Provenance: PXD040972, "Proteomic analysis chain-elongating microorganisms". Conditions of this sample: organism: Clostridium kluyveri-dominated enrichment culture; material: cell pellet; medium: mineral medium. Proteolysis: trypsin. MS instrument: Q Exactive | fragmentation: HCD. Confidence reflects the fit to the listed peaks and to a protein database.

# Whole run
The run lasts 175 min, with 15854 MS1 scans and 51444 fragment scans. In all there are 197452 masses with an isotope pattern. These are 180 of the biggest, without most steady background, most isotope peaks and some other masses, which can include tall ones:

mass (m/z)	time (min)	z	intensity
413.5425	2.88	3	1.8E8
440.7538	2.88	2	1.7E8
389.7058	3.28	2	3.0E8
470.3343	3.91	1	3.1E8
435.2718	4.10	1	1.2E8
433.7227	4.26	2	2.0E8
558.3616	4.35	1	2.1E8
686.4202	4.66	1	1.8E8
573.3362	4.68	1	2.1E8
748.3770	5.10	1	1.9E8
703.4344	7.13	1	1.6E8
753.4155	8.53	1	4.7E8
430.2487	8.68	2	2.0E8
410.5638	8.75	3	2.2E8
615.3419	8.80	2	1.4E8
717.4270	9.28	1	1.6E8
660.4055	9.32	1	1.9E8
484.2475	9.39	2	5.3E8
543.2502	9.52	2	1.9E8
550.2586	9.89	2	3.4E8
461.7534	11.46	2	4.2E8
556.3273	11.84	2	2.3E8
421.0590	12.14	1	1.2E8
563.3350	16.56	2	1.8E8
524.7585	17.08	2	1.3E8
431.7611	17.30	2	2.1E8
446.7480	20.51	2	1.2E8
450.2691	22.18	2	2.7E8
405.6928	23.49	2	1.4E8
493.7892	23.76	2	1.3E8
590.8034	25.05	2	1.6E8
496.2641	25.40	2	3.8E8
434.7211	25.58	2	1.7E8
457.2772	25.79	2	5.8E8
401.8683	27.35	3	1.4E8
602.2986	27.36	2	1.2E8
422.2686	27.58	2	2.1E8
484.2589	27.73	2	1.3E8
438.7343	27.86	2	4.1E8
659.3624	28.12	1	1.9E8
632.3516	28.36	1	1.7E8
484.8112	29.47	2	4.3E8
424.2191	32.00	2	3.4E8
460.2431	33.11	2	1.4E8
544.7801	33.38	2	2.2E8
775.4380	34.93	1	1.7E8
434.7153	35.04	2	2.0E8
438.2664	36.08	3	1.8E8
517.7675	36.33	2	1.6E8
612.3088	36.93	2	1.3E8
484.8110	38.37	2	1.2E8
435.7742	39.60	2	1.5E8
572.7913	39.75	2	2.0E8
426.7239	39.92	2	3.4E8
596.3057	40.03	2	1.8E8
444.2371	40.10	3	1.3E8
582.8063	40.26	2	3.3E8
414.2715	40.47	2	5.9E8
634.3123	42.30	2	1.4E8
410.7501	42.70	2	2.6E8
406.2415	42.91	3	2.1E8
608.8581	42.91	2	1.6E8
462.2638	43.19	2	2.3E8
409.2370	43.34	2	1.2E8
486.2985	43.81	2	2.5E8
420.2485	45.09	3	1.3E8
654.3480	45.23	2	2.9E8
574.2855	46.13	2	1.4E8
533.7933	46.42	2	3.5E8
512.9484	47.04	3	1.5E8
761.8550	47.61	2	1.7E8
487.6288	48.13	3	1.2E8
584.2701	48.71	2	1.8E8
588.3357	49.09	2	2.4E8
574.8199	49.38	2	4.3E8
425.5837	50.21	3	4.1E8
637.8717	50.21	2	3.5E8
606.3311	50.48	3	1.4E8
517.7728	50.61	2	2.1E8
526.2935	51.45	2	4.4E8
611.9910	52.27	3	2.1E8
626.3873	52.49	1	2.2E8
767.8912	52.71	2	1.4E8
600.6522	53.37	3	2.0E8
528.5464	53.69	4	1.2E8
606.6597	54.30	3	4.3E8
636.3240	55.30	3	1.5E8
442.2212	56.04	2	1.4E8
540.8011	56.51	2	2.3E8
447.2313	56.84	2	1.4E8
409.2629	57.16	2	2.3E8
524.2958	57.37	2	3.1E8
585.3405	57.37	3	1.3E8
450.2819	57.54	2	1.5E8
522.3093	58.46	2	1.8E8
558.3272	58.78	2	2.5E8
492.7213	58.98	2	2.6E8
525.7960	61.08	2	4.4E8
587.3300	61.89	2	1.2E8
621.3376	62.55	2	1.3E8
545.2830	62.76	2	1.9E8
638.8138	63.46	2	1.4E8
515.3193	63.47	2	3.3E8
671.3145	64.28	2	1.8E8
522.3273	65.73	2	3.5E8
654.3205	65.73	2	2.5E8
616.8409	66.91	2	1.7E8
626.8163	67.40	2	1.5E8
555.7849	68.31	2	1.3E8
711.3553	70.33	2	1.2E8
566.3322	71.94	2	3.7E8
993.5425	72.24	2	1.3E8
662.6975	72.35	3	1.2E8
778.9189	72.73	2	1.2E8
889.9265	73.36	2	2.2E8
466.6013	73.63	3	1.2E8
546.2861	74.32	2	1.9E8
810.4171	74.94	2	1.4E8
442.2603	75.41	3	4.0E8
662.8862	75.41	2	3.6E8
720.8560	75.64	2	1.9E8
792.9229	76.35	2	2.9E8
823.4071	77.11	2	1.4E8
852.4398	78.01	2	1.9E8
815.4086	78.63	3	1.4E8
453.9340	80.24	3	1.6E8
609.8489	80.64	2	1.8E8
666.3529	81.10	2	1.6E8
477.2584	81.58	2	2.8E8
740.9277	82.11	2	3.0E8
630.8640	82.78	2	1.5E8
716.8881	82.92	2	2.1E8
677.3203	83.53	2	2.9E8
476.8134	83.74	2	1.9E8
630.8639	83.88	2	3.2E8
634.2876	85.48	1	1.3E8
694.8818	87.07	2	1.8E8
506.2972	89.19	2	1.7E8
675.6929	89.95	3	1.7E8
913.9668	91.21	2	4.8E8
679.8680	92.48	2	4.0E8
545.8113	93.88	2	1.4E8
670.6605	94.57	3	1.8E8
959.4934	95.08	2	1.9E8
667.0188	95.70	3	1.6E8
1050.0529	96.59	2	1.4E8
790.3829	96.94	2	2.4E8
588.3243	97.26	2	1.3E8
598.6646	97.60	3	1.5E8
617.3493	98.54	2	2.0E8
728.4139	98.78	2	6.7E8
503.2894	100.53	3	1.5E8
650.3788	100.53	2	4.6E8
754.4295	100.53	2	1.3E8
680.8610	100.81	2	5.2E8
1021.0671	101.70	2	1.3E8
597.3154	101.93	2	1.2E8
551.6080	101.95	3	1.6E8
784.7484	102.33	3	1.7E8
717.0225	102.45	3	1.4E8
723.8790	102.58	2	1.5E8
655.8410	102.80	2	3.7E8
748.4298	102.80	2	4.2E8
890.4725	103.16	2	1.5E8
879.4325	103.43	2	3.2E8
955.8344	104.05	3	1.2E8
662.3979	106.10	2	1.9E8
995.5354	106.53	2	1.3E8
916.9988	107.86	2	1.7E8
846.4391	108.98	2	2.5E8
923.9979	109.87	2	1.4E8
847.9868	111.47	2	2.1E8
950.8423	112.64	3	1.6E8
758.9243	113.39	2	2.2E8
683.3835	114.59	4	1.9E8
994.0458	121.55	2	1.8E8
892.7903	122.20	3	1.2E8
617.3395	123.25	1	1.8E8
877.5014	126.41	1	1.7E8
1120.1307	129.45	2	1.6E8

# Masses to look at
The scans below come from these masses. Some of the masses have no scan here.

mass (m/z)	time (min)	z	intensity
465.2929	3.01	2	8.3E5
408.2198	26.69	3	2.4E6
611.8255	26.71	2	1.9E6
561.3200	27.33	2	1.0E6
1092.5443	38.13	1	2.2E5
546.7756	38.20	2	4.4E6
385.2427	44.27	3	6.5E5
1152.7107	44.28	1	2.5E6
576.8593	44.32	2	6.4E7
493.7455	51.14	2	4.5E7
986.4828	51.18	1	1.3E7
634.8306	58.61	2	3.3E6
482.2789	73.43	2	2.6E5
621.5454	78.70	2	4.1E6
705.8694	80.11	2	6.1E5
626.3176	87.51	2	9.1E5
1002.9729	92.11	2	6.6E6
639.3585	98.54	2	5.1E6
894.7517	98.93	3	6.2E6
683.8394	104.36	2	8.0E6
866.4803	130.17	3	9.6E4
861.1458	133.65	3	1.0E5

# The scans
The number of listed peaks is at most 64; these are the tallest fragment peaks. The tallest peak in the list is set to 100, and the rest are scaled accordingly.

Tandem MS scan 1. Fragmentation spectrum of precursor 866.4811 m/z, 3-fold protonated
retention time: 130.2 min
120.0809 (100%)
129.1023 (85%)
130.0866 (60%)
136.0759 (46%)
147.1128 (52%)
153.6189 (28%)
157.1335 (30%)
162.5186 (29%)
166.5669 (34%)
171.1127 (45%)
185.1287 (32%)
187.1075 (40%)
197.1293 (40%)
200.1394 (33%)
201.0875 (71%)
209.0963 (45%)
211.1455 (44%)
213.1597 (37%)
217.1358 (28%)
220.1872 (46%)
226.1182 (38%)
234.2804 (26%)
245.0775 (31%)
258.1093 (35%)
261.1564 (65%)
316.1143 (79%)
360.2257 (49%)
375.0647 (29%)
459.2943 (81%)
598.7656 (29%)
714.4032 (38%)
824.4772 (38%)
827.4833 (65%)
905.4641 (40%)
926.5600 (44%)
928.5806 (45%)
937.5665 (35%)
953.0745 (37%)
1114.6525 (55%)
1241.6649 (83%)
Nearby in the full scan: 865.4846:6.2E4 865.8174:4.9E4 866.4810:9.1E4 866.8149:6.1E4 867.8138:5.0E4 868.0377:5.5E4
Candidates:
- M[+15.9949]SRPLLIVAEDIEGEALATLVVNK | fairly confident
Fragment annotation: 129.1023 -> y1-H2O, 130.0866 -> y1-NH3, 147.1128 -> y1, 258.1093 -> internal GEA, 261.1564 -> y2, 316.1143 -> internal AED, 360.2257 -> y3, 459.2943 -> y4, 714.4032 -> b6, 827.4833 -> b7, 926.5600 -> b8, 928.5806 -> y9, 1114.6525 -> y11, 1241.6649 -> b11

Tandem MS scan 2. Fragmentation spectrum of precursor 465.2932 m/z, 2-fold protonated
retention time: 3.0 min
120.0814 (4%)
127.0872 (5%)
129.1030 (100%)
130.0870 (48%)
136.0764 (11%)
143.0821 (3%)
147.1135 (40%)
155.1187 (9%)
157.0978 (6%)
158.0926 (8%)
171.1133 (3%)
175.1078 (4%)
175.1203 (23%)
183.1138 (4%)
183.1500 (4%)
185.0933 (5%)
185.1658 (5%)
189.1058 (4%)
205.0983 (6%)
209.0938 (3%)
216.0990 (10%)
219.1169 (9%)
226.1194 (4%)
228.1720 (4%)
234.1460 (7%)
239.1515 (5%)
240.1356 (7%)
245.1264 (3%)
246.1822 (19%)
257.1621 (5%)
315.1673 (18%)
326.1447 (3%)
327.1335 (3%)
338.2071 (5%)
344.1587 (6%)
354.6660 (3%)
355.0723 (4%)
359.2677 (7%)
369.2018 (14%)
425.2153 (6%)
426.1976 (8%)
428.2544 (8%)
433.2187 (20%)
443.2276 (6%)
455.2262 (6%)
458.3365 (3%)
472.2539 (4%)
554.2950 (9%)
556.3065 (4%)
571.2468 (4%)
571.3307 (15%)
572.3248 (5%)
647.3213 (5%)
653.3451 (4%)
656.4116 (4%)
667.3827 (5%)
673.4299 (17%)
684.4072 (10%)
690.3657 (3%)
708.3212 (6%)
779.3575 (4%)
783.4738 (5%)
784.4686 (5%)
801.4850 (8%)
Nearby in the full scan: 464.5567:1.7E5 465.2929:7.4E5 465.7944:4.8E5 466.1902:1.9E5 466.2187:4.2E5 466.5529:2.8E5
Candidates:
- KQSQVIVK | confident
Fragment annotation: 129.1030 -> y1-H2O, 130.0870 -> y1-NH3, 147.1135 -> y1, 228.1720 -> y2-H2O, 239.1515 -> b2-H2O, 240.1356 -> b2-NH3, 246.1822 -> y2, 257.1621 -> b2, 315.1673 -> internal SQV, 326.1447 -> internal QSQ-H2O, 344.1587 -> internal QSQ, 359.2677 -> y3, 428.2544 -> internal SQVI, 443.2276 -> internal QSQV, 455.2262 -> b4-NH3, 458.3365 -> y4, 472.2539 -> b4, 554.2950 -> b5-NH3, 656.4116 -> a6, 667.3827 -> b6-NH3, 673.4299 -> y6, 684.4072 -> b6, 783.4738 -> b7, 801.4850 -> y7

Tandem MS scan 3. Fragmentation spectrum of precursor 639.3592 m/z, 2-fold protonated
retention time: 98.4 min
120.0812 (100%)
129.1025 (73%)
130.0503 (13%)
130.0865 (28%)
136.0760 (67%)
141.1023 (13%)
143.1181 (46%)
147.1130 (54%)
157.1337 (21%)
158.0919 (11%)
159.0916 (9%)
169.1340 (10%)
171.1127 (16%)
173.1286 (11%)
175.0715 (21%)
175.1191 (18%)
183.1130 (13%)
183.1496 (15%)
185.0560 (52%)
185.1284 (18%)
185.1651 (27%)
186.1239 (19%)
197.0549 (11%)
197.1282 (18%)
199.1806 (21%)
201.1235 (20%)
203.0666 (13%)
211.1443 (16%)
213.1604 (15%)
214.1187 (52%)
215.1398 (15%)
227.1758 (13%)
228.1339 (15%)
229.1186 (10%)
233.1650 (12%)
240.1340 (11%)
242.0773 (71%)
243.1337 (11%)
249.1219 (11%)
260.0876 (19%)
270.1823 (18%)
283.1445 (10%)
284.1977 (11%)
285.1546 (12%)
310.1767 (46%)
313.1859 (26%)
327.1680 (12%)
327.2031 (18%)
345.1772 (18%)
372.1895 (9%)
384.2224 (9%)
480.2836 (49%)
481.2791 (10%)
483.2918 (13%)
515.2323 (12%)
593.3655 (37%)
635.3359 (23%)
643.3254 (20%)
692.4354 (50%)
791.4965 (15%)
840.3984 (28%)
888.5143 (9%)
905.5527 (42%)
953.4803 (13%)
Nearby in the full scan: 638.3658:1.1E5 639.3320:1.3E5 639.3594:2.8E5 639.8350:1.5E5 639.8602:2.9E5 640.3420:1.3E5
Candidates:
- DSGINVVIGLYK | confident
Fragment annotation: 129.1025 -> y1-H2O, 130.0865 -> y1-NH3, 136.0760 -> imm. Y, 147.1130 -> y1, 175.0715 -> a2, 185.0560 -> b2-H2O, 203.0666 -> b2, 242.0773 -> b3-H2O, 260.0876 -> b3, 270.1823 -> internal VIG, 284.1977 -> internal IGL, 285.1546 -> internal GIN, 310.1767 -> y2, 313.1859 -> internal NVV, 327.2031 -> internal INV, 372.1895 -> internal SGIN, 384.2224 -> internal GINV, 480.2836 -> y4, 593.3655 -> y5, 692.4354 -> y6, 791.4965 -> y7, 888.5143 -> y8-NH3, 905.5527 -> y8

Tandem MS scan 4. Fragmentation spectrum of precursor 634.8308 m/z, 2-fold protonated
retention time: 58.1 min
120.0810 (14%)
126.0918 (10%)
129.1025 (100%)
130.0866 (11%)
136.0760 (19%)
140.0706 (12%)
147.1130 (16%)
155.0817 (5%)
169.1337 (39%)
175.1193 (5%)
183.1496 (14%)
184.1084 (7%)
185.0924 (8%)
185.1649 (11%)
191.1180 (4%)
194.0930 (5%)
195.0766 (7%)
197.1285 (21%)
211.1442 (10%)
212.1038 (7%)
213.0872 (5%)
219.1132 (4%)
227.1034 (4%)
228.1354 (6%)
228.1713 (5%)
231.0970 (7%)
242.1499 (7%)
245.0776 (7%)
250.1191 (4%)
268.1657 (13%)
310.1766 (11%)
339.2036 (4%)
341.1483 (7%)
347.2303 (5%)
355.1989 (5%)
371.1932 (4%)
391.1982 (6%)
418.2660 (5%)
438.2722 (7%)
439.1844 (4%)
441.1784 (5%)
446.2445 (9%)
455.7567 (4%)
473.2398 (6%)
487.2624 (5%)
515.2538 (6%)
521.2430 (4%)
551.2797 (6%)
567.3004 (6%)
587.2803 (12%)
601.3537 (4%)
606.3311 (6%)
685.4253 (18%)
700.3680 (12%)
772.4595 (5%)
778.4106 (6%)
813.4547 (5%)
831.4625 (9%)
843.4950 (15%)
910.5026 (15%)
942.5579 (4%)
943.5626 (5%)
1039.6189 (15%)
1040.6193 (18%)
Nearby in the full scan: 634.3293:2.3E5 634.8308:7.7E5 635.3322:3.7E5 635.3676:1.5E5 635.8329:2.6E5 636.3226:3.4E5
Candidates:
- QTEPLINYYK | confident
Fragment annotation: 129.1025 -> y1-H2O, 130.0866 -> y1-NH3, 136.0760 -> imm. Y, 147.1130 -> y1, 212.1038 -> b2-H2O, 213.0872 -> b2-NH3, 310.1766 -> y2, 341.1483 -> b3-H2O, 391.1982 -> internal INY, 438.2722 -> internal PLIN, 439.1844 -> b4-NH3, 441.1784 -> internal NYY, 455.7567 -> y7(2+), 473.2398 -> y3, 551.2797 -> b5-H2O, 587.2803 -> y4, 700.3680 -> y5, 778.4106 -> b7-H2O, 813.4547 -> y6, 910.5026 -> y7

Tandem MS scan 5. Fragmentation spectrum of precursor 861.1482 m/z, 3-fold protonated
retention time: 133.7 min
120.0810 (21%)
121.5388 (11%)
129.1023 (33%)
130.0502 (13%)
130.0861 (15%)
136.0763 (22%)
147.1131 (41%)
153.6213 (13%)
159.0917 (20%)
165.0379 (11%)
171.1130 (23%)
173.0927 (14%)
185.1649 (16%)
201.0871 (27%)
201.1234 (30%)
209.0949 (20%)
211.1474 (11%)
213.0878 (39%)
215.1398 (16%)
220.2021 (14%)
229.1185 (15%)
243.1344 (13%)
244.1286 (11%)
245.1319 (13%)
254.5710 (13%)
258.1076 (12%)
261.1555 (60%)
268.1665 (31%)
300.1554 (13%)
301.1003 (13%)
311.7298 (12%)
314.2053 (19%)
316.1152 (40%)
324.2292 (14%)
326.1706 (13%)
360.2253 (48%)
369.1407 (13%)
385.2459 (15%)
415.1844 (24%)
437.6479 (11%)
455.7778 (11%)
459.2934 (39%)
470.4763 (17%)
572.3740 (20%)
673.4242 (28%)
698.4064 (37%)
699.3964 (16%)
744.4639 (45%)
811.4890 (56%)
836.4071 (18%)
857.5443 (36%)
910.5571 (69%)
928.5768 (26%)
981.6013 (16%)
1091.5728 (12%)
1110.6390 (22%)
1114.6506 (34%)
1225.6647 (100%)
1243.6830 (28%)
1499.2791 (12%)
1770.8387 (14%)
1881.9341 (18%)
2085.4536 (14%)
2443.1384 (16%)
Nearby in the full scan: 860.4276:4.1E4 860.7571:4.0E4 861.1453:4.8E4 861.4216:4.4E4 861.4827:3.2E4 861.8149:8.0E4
Compared with scan 1, this peptide measures about 16.00 Da lighter. The peaks in common include scan 1's y1, y2, y3, y4, y9 and y11. Moved by the same mass: scan 1's b6 to 698.4064, b7 to 811.4890, b8 to 910.5571, b11 to 1225.6647.
Candidates:
- MSRPLLIVAEDIEGEALATLVVNK | confident
Fragment annotation: 129.1023 -> y1-H2O, 130.0861 -> y1-NH3, 147.1131 -> y1, 171.1130 -> internal VA, 173.0927 -> internal AT, 201.0871 -> internal AE, 201.1234 -> internal DI-CO, 215.1398 -> internal TL, 229.1185 -> internal DI, 243.1344 -> internal IE, 244.1286 -> y2-NH3, 258.1076 -> internal GEA, 261.1555 -> y2, 300.1554 -> internal VAE, 316.1152 -> internal AED, 324.2292 -> internal PLL, 360.2253 -> y3, 385.2459 -> internal ATLV, 415.1844 -> internal VAED, 455.7778 -> b8(2+), 459.2934 -> y4, 572.3740 -> y5, 673.4242 -> y6, 698.4064 -> b6, 744.4639 -> y7, 811.4890 -> b7, 857.5443 -> y8, 910.5571 -> b8, 928.5768 -> y9, 981.6013 -> b9, 1110.6390 -> b10, 1114.6506 -> y11, 1225.6647 -> b11, 1243.6830 -> y12

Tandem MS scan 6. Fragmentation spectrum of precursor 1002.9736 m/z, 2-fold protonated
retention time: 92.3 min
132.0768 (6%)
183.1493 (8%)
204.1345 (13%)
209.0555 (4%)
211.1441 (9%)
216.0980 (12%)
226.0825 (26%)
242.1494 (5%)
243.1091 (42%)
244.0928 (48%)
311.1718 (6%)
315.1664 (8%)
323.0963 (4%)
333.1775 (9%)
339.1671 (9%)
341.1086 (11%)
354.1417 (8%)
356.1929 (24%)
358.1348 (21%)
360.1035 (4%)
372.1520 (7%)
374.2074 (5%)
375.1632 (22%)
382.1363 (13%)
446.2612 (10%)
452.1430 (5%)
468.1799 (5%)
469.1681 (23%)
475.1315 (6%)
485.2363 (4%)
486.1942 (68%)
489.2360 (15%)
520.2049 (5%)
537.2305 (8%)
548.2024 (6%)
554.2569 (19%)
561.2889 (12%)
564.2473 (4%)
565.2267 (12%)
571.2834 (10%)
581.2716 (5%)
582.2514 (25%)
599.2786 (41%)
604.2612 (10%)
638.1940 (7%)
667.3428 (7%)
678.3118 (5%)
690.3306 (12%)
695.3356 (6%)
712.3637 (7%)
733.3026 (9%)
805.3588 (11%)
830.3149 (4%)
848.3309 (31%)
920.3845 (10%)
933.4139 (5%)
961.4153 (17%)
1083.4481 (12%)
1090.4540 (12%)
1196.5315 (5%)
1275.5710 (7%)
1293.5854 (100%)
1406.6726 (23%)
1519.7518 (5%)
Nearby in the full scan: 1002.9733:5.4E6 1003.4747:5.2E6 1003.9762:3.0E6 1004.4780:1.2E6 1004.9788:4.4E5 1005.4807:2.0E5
Candidates:
- NENQIIPLYDDEDIEGK | confident
Fragment annotation: 183.1493 -> internal IP-CO, 204.1345 -> y2, 211.1441 -> internal IP, 216.0980 -> a2, 226.0825 -> b2-H2O, 242.1494 -> internal QI, 243.1091 -> internal NQ, 244.0928 -> b2, 315.1664 -> y3-H2O, 333.1775 -> y3, 341.1086 -> b3-NH3, 354.1417 -> internal ENQ-H2O, 356.1929 -> internal NQI, 358.1348 -> b3, 360.1035 -> internal DDE, 372.1520 -> internal ENQ, 374.2074 -> internal PLY, 446.2612 -> y4, 468.1799 -> b4-H2O, 469.1681 -> b4-NH3, 475.1315 -> internal DDED, 485.2363 -> internal ENQI, 486.1942 -> b4, 489.2360 -> internal PLYD, 561.2889 -> y5, 571.2834 -> a5, 581.2716 -> b5-H2O, 582.2514 -> b5-NH3, 599.2786 -> b5, 604.2612 -> internal PLYDD, 690.3306 -> y6, 695.3356 -> b6-NH3, 712.3637 -> b6, 733.3026 -> internal PLYDDE, 805.3588 -> y7, 920.3845 -> y8, 1083.4481 -> y9, 1196.5315 -> y10, 1275.5710 -> y11-H2O, 1293.5854 -> y11, 1406.6726 -> y12, 1519.7518 -> y13

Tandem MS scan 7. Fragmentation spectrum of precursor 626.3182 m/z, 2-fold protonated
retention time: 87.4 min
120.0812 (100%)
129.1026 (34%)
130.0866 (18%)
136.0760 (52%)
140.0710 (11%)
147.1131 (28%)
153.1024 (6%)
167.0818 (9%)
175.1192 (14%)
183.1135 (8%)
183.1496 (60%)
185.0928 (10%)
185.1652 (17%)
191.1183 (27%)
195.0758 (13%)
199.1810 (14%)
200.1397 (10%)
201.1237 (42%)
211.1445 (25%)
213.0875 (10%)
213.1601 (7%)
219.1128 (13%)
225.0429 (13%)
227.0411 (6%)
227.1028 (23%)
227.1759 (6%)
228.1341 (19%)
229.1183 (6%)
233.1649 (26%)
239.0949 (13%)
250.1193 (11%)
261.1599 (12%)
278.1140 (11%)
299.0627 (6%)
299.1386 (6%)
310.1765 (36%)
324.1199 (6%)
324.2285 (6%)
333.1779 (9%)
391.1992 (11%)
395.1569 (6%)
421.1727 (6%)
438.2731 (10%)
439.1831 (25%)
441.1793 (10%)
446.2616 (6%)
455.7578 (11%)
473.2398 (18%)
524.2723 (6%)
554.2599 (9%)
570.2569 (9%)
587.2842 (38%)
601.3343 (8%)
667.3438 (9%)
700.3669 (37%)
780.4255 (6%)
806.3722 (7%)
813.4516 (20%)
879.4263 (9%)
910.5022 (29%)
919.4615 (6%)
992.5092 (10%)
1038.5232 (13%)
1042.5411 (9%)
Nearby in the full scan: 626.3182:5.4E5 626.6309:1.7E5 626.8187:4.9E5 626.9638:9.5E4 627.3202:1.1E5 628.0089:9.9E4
Relative to scan 4, this peptide measures about 17.03 Da lighter. Recurring here: that scan's y1, y2, y3, y4, y5, y6, y7 and y7(2+).
Candidates:
- [-17.0265]-QTEPLINYYK | confident
Fragment annotation: 129.1026 -> y1-H2O, 130.0866 -> y1-NH3, 136.0760 -> imm. Y, 147.1131 -> y1, 185.0928 -> a2, 195.0758 -> b2-H2O, 213.0875 -> b2, 310.1765 -> y2, 324.1199 -> b3-H2O, 324.2285 -> internal PLI, 391.1992 -> internal INY, 421.1727 -> b4-H2O, 438.2731 -> internal PLIN, 439.1831 -> b4, 441.1793 -> internal NYY, 455.7578 -> y7(2+), 473.2398 -> y3, 554.2599 -> internal INYY, 570.2569 -> y4-NH3, 587.2842 -> y4, 601.3343 -> internal PLINY, 700.3669 -> y5, 813.4516 -> y6, 910.5022 -> y7

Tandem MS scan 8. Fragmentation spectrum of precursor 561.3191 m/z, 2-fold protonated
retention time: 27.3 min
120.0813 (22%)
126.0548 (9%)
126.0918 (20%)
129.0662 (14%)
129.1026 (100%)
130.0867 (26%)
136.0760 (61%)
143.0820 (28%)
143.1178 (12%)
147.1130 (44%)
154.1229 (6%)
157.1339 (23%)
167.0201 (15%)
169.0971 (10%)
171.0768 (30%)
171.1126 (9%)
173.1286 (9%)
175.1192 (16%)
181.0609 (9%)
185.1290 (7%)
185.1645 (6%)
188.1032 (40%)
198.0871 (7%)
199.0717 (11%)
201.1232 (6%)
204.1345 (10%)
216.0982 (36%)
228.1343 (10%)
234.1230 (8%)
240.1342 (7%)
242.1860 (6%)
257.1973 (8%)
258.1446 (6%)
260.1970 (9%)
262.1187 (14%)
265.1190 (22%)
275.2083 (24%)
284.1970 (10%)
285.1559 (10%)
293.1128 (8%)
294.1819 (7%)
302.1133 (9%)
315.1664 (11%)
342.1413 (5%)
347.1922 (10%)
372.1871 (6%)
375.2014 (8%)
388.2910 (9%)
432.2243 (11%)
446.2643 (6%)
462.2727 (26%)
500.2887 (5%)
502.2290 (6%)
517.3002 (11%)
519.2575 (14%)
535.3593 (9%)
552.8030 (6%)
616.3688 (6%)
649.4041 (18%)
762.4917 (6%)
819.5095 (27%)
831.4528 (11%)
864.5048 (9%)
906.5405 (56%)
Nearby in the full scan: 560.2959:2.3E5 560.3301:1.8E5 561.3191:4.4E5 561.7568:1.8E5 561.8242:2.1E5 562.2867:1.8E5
Candidates:
- NTSGINFIKK | confident
Fragment annotation: 120.0813 -> imm. F, 129.1026 -> y1-H2O, 130.0867 -> y1-NH3, 147.1130 -> y1, 188.1032 -> a2, 198.0871 -> b2-H2O, 199.0717 -> b2-NH3, 216.0982 -> b2, 240.1342 -> internal SGI-H2O, 257.1973 -> y2-H2O, 258.1446 -> internal SGI, 275.2083 -> y2, 285.1559 -> internal GIN, 342.1413 -> b4-H2O, 372.1871 -> internal SGIN, 375.2014 -> internal INF, 388.2910 -> y3, 432.2243 -> internal GINF, 535.3593 -> y4, 552.8030 -> parent-NH3(2+), 649.4041 -> y5, 762.4917 -> y6, 819.5095 -> y7, 906.5405 -> y8

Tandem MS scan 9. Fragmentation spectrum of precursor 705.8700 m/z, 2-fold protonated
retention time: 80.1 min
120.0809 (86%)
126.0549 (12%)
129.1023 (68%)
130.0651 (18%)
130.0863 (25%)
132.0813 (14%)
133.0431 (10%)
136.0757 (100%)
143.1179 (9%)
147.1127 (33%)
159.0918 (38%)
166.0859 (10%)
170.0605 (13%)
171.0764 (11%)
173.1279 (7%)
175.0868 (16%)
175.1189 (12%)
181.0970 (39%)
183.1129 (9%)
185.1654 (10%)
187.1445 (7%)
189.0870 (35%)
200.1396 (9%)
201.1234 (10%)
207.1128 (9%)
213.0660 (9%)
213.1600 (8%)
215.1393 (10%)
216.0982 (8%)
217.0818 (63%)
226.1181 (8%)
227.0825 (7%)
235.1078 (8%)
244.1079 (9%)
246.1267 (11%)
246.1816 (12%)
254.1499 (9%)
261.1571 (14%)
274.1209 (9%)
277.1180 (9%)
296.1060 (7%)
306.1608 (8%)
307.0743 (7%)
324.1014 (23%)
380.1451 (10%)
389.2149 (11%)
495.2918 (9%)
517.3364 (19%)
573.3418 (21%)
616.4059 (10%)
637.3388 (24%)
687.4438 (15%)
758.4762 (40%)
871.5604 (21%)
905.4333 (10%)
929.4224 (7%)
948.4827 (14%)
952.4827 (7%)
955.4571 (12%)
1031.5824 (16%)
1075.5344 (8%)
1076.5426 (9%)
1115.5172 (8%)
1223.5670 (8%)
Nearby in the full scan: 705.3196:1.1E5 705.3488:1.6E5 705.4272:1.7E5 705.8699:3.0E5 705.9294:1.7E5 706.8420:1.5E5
Candidates:
- SEYC[+57.0215]IAAVGTIVK | confident
Fragment annotation: 129.1023 -> y1-H2O, 130.0863 -> y1-NH3, 133.0431 -> imm. C(cam), 136.0757 -> imm. Y, 147.1127 -> y1, 189.0870 -> a2, 217.0818 -> b2, 246.1816 -> y2, 380.1451 -> b3, 517.3364 -> y5, 616.4059 -> y6, 687.4438 -> y7, 758.4762 -> y8, 871.5604 -> y9, 1031.5824 -> y10

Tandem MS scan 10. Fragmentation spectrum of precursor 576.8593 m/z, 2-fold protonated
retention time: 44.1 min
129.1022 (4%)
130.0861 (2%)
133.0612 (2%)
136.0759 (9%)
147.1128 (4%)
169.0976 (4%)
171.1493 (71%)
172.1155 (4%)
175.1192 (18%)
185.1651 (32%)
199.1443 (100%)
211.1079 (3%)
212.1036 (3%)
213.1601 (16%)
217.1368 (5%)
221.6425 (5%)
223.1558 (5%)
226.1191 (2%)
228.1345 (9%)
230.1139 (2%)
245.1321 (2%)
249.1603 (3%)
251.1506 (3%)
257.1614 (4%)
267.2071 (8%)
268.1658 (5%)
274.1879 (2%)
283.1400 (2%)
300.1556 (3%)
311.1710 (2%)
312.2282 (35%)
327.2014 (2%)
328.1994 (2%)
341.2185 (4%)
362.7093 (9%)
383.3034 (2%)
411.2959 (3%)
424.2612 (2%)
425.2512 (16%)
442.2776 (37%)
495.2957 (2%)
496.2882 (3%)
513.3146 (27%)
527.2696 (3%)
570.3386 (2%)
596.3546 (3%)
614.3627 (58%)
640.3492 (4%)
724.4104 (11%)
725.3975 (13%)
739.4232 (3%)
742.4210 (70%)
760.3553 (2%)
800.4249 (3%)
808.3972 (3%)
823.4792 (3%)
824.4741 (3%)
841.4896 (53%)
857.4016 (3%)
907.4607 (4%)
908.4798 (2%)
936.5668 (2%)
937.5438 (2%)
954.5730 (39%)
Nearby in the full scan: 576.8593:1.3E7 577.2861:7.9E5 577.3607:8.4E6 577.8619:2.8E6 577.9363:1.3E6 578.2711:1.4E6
Candidates:
- VVIVQTAPAVR | confident
Fragment annotation: 169.0976 -> internal AP, 171.1493 -> a2, 175.1192 -> y1, 185.1651 -> internal VI-CO, 199.1443 -> b2, 212.1036 -> internal QT-H2O, 213.1601 -> internal VI, 228.1345 -> internal VQ, 230.1139 -> internal QT, 257.1614 -> y5(2+), 268.1658 -> internal PAV, 274.1879 -> y2, 312.2282 -> b3, 328.1994 -> y3-NH3, 341.2185 -> internal IVQ, 362.7093 -> y7-H2O(2+), 383.3034 -> a4, 411.2959 -> b4, 425.2512 -> y4-NH3, 442.2776 -> y4, 496.2882 -> y5-NH3, 513.3146 -> y5, 596.3546 -> y6-H2O, 614.3627 -> y6, 724.4104 -> y7-H2O, 725.3975 -> y7-NH3, 742.4210 -> y7, 823.4792 -> y8-H2O, 841.4896 -> y8, 936.5668 -> y9-H2O, 937.5438 -> y9-NH3, 954.5730 -> y9

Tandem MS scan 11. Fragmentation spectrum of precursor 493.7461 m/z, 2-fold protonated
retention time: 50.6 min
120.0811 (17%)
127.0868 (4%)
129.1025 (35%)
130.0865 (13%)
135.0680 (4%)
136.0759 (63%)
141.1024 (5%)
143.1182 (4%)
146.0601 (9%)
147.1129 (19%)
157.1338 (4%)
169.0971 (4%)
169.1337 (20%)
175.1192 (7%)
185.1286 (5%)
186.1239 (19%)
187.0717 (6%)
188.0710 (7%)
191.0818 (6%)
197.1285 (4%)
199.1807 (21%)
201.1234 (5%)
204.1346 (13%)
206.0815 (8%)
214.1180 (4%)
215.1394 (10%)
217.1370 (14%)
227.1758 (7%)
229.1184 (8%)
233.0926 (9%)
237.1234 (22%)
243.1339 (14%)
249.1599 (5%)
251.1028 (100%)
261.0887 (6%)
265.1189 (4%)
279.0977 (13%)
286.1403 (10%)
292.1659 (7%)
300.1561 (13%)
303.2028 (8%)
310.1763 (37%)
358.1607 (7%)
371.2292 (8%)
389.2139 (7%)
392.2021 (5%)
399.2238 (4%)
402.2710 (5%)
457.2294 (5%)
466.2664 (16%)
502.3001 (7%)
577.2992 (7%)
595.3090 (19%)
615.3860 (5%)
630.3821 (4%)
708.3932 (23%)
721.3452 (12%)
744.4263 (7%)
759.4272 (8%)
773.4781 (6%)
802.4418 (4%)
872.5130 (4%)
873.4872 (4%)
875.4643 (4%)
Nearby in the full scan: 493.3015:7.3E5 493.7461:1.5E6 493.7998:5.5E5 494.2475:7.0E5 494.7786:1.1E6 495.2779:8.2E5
Candidates:
- DYIEGVYK | fairly confident
Fragment annotation: 129.1025 -> y1-H2O, 130.0865 -> y1-NH3, 136.0759 -> imm. Y, 147.1129 -> y1, 187.0717 -> internal EG, 215.1394 -> internal IE-CO, 243.1339 -> internal IE, 251.1028 -> a2, 261.0887 -> b2-H2O, 279.0977 -> b2, 286.1403 -> internal EGV, 292.1659 -> y2-H2O, 300.1561 -> internal IEG, 310.1763 -> y2, 399.2238 -> internal IEGV, 466.2664 -> y4, 577.2992 -> y5-H2O, 595.3090 -> y5, 708.3932 -> y6

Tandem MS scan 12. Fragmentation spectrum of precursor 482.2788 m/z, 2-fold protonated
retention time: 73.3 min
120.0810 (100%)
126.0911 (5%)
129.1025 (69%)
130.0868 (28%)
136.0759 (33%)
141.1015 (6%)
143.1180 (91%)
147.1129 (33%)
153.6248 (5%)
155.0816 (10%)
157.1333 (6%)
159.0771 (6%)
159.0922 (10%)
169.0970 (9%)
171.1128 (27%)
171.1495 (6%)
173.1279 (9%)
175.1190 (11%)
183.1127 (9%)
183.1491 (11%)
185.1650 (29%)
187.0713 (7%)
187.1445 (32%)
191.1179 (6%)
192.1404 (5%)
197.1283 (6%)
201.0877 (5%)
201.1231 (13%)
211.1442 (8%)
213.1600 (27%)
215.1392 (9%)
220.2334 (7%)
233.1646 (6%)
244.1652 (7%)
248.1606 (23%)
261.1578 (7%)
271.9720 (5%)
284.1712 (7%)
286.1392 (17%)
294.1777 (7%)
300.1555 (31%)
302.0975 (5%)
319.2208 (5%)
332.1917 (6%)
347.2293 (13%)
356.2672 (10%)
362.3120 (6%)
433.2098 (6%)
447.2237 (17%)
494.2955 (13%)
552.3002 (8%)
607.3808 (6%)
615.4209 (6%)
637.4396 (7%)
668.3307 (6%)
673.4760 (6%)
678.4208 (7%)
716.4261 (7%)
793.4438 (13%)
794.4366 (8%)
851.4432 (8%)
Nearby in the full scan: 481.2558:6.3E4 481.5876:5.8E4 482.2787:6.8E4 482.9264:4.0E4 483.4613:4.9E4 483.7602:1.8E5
Candidates:
- GLDAIFVTK | confident
Fragment annotation: 120.0810 -> imm. F, 129.1025 -> y1-H2O, 130.0868 -> y1-NH3, 143.1180 -> a2, 147.1129 -> y1, 159.0771 -> internal DA-CO, 171.1128 -> b2, 173.1279 -> internal VT-CO, 183.1127 -> internal VT-H2O, 187.0713 -> internal DA, 201.1231 -> internal VT, 233.1646 -> internal IF-CO, 248.1606 -> y2, 261.1578 -> internal IF, 286.1392 -> b3, 300.1555 -> internal LDA, 347.2293 -> y3, 447.2237 -> internal DAIF, 494.2955 -> y4, 607.3808 -> y5, 678.4208 -> y6, 793.4438 -> y7

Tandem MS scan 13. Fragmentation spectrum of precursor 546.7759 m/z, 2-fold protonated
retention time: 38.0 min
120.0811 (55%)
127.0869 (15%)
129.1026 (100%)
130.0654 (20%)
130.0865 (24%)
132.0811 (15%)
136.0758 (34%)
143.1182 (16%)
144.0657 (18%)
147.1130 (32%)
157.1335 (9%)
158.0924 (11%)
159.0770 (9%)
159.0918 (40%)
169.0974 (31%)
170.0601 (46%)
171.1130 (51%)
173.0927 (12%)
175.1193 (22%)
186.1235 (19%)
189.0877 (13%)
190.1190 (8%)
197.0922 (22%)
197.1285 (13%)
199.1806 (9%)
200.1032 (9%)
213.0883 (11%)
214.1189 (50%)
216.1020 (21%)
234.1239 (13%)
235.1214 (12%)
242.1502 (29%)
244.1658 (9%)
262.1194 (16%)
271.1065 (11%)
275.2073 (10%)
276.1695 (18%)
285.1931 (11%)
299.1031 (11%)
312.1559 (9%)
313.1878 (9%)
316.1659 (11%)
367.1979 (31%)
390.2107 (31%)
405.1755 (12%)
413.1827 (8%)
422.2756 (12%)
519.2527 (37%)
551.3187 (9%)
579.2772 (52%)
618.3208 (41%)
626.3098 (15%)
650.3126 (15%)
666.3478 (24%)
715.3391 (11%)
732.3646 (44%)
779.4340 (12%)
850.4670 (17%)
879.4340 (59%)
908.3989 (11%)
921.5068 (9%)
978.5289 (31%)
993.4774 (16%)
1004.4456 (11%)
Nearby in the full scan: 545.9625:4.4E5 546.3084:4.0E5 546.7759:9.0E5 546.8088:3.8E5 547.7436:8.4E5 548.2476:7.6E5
Candidates:
- VNFNVENTR | confident
Fragment annotation: 120.0811 -> imm. F, 158.0924 -> y1-NH3, 175.1193 -> y1, 186.1235 -> a2, 197.0922 -> b2-NH3, 214.1189 -> b2, 276.1695 -> y2, 390.2107 -> y3, 519.2527 -> y4, 618.3208 -> y5, 715.3391 -> y6-NH3, 732.3646 -> y6, 879.4340 -> y7, 993.4774 -> y8

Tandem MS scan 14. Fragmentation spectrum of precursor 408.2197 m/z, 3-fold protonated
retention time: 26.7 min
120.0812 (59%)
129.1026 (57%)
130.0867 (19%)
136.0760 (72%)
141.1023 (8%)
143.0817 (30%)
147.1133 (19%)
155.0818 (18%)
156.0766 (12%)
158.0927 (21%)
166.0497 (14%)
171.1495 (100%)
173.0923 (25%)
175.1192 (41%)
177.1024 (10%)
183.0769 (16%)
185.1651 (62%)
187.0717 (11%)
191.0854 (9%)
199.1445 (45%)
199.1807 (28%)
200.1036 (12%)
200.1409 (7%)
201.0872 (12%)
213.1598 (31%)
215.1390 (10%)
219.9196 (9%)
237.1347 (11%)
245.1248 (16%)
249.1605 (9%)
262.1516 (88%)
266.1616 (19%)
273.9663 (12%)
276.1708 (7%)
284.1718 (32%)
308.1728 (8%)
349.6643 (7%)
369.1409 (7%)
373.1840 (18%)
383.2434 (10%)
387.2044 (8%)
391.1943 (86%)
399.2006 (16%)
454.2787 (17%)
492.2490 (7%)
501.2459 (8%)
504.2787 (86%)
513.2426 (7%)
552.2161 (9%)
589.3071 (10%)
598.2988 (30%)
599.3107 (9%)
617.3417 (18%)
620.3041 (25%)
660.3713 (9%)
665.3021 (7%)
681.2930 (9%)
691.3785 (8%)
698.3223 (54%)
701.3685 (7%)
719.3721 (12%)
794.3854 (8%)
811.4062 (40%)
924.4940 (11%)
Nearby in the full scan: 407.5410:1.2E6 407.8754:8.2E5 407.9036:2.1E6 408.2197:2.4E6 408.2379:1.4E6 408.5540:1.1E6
Candidates:
- KFESAGVIESR | confident
Fragment annotation: 120.0812 -> imm. F, 158.0927 -> y1-NH3, 175.1192 -> y1, 245.1248 -> y2-NH3, 262.1516 -> y2, 276.1708 -> b2, 373.1840 -> y3-H2O, 387.2044 -> b3-H2O, 391.1943 -> y3, 492.2490 -> b4, 504.2787 -> y4, 620.3041 -> b6, 660.3713 -> y6, 691.3785 -> a7, 701.3685 -> b7-H2O, 719.3721 -> b7
Likely interfering peptide: VVVLLGQNHDK [z=3] - 147.1133 -> y1, 199.1445 -> b2, 399.2006 -> y3, 513.2426 -> y4, 698.3223 -> y6, 811.4062 -> y7, 924.4940 -> y8

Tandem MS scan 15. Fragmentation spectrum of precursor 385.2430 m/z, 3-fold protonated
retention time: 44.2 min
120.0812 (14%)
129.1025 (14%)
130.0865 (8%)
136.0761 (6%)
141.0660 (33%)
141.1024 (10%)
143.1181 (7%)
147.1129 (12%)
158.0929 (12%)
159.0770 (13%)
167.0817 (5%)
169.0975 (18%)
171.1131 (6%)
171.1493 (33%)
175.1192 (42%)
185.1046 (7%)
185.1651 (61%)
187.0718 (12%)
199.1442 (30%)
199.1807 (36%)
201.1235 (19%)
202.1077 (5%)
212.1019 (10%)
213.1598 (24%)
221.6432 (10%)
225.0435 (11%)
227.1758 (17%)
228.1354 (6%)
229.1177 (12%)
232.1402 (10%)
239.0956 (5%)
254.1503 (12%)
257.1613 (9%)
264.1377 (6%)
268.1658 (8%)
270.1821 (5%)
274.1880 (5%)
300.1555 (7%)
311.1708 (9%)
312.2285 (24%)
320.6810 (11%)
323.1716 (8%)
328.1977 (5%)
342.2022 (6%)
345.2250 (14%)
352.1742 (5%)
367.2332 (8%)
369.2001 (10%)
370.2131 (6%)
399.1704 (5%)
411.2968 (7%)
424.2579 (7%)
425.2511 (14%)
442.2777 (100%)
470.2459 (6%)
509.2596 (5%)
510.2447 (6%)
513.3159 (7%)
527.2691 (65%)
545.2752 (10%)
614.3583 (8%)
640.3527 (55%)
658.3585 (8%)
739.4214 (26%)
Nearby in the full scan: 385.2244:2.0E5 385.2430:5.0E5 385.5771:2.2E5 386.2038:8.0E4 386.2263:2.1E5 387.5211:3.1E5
Candidates:
- VVIVQTAPAVR at M+1 | confident
Fragment annotation: 158.0929 -> y1-NH3, 171.1493 -> a2, 175.1192 -> y1, 199.1442 -> b2, 221.6432 -> y4(2+), 257.1613 -> y5(2+), 268.1658 -> internal PAV, 274.1880 -> y2, 312.2285 -> b3, 328.1977 -> y3-NH3, 345.2250 -> y3, 411.2968 -> b4, 425.2511 -> y4-NH3, 442.2777 -> y4, 513.3159 -> y5, 614.3583 -> y6

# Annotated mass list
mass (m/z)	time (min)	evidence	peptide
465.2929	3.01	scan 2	KQSQVIVK
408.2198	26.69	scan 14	KFESAGVIESR
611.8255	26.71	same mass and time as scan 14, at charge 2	KFESAGVIESR
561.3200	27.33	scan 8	NTSGINFIKK
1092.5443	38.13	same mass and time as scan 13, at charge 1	VNFNVENTR
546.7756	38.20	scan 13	VNFNVENTR
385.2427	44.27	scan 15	VVIVQTAPAVR at M+1
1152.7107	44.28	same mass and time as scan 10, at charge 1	VVIVQTAPAVR
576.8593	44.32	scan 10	VVIVQTAPAVR
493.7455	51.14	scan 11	DYIEGVYK
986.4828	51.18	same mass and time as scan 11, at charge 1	DYIEGVYK
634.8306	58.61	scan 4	QTEPLINYYK
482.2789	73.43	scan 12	GLDAIFVTK
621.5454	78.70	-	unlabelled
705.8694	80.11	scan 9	SEYC[+57.0215]IAAVGTIVK
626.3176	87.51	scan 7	[-17.0265]-QTEPLINYYK
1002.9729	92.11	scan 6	NENQIIPLYDDEDIEGK
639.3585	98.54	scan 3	DSGINVVIGLYK
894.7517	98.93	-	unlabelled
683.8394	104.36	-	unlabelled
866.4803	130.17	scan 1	M[+15.9949]SRPLLIVAEDIEGEALATLVVNK
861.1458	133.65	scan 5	MSRPLLIVAEDIEGEALATLVVNK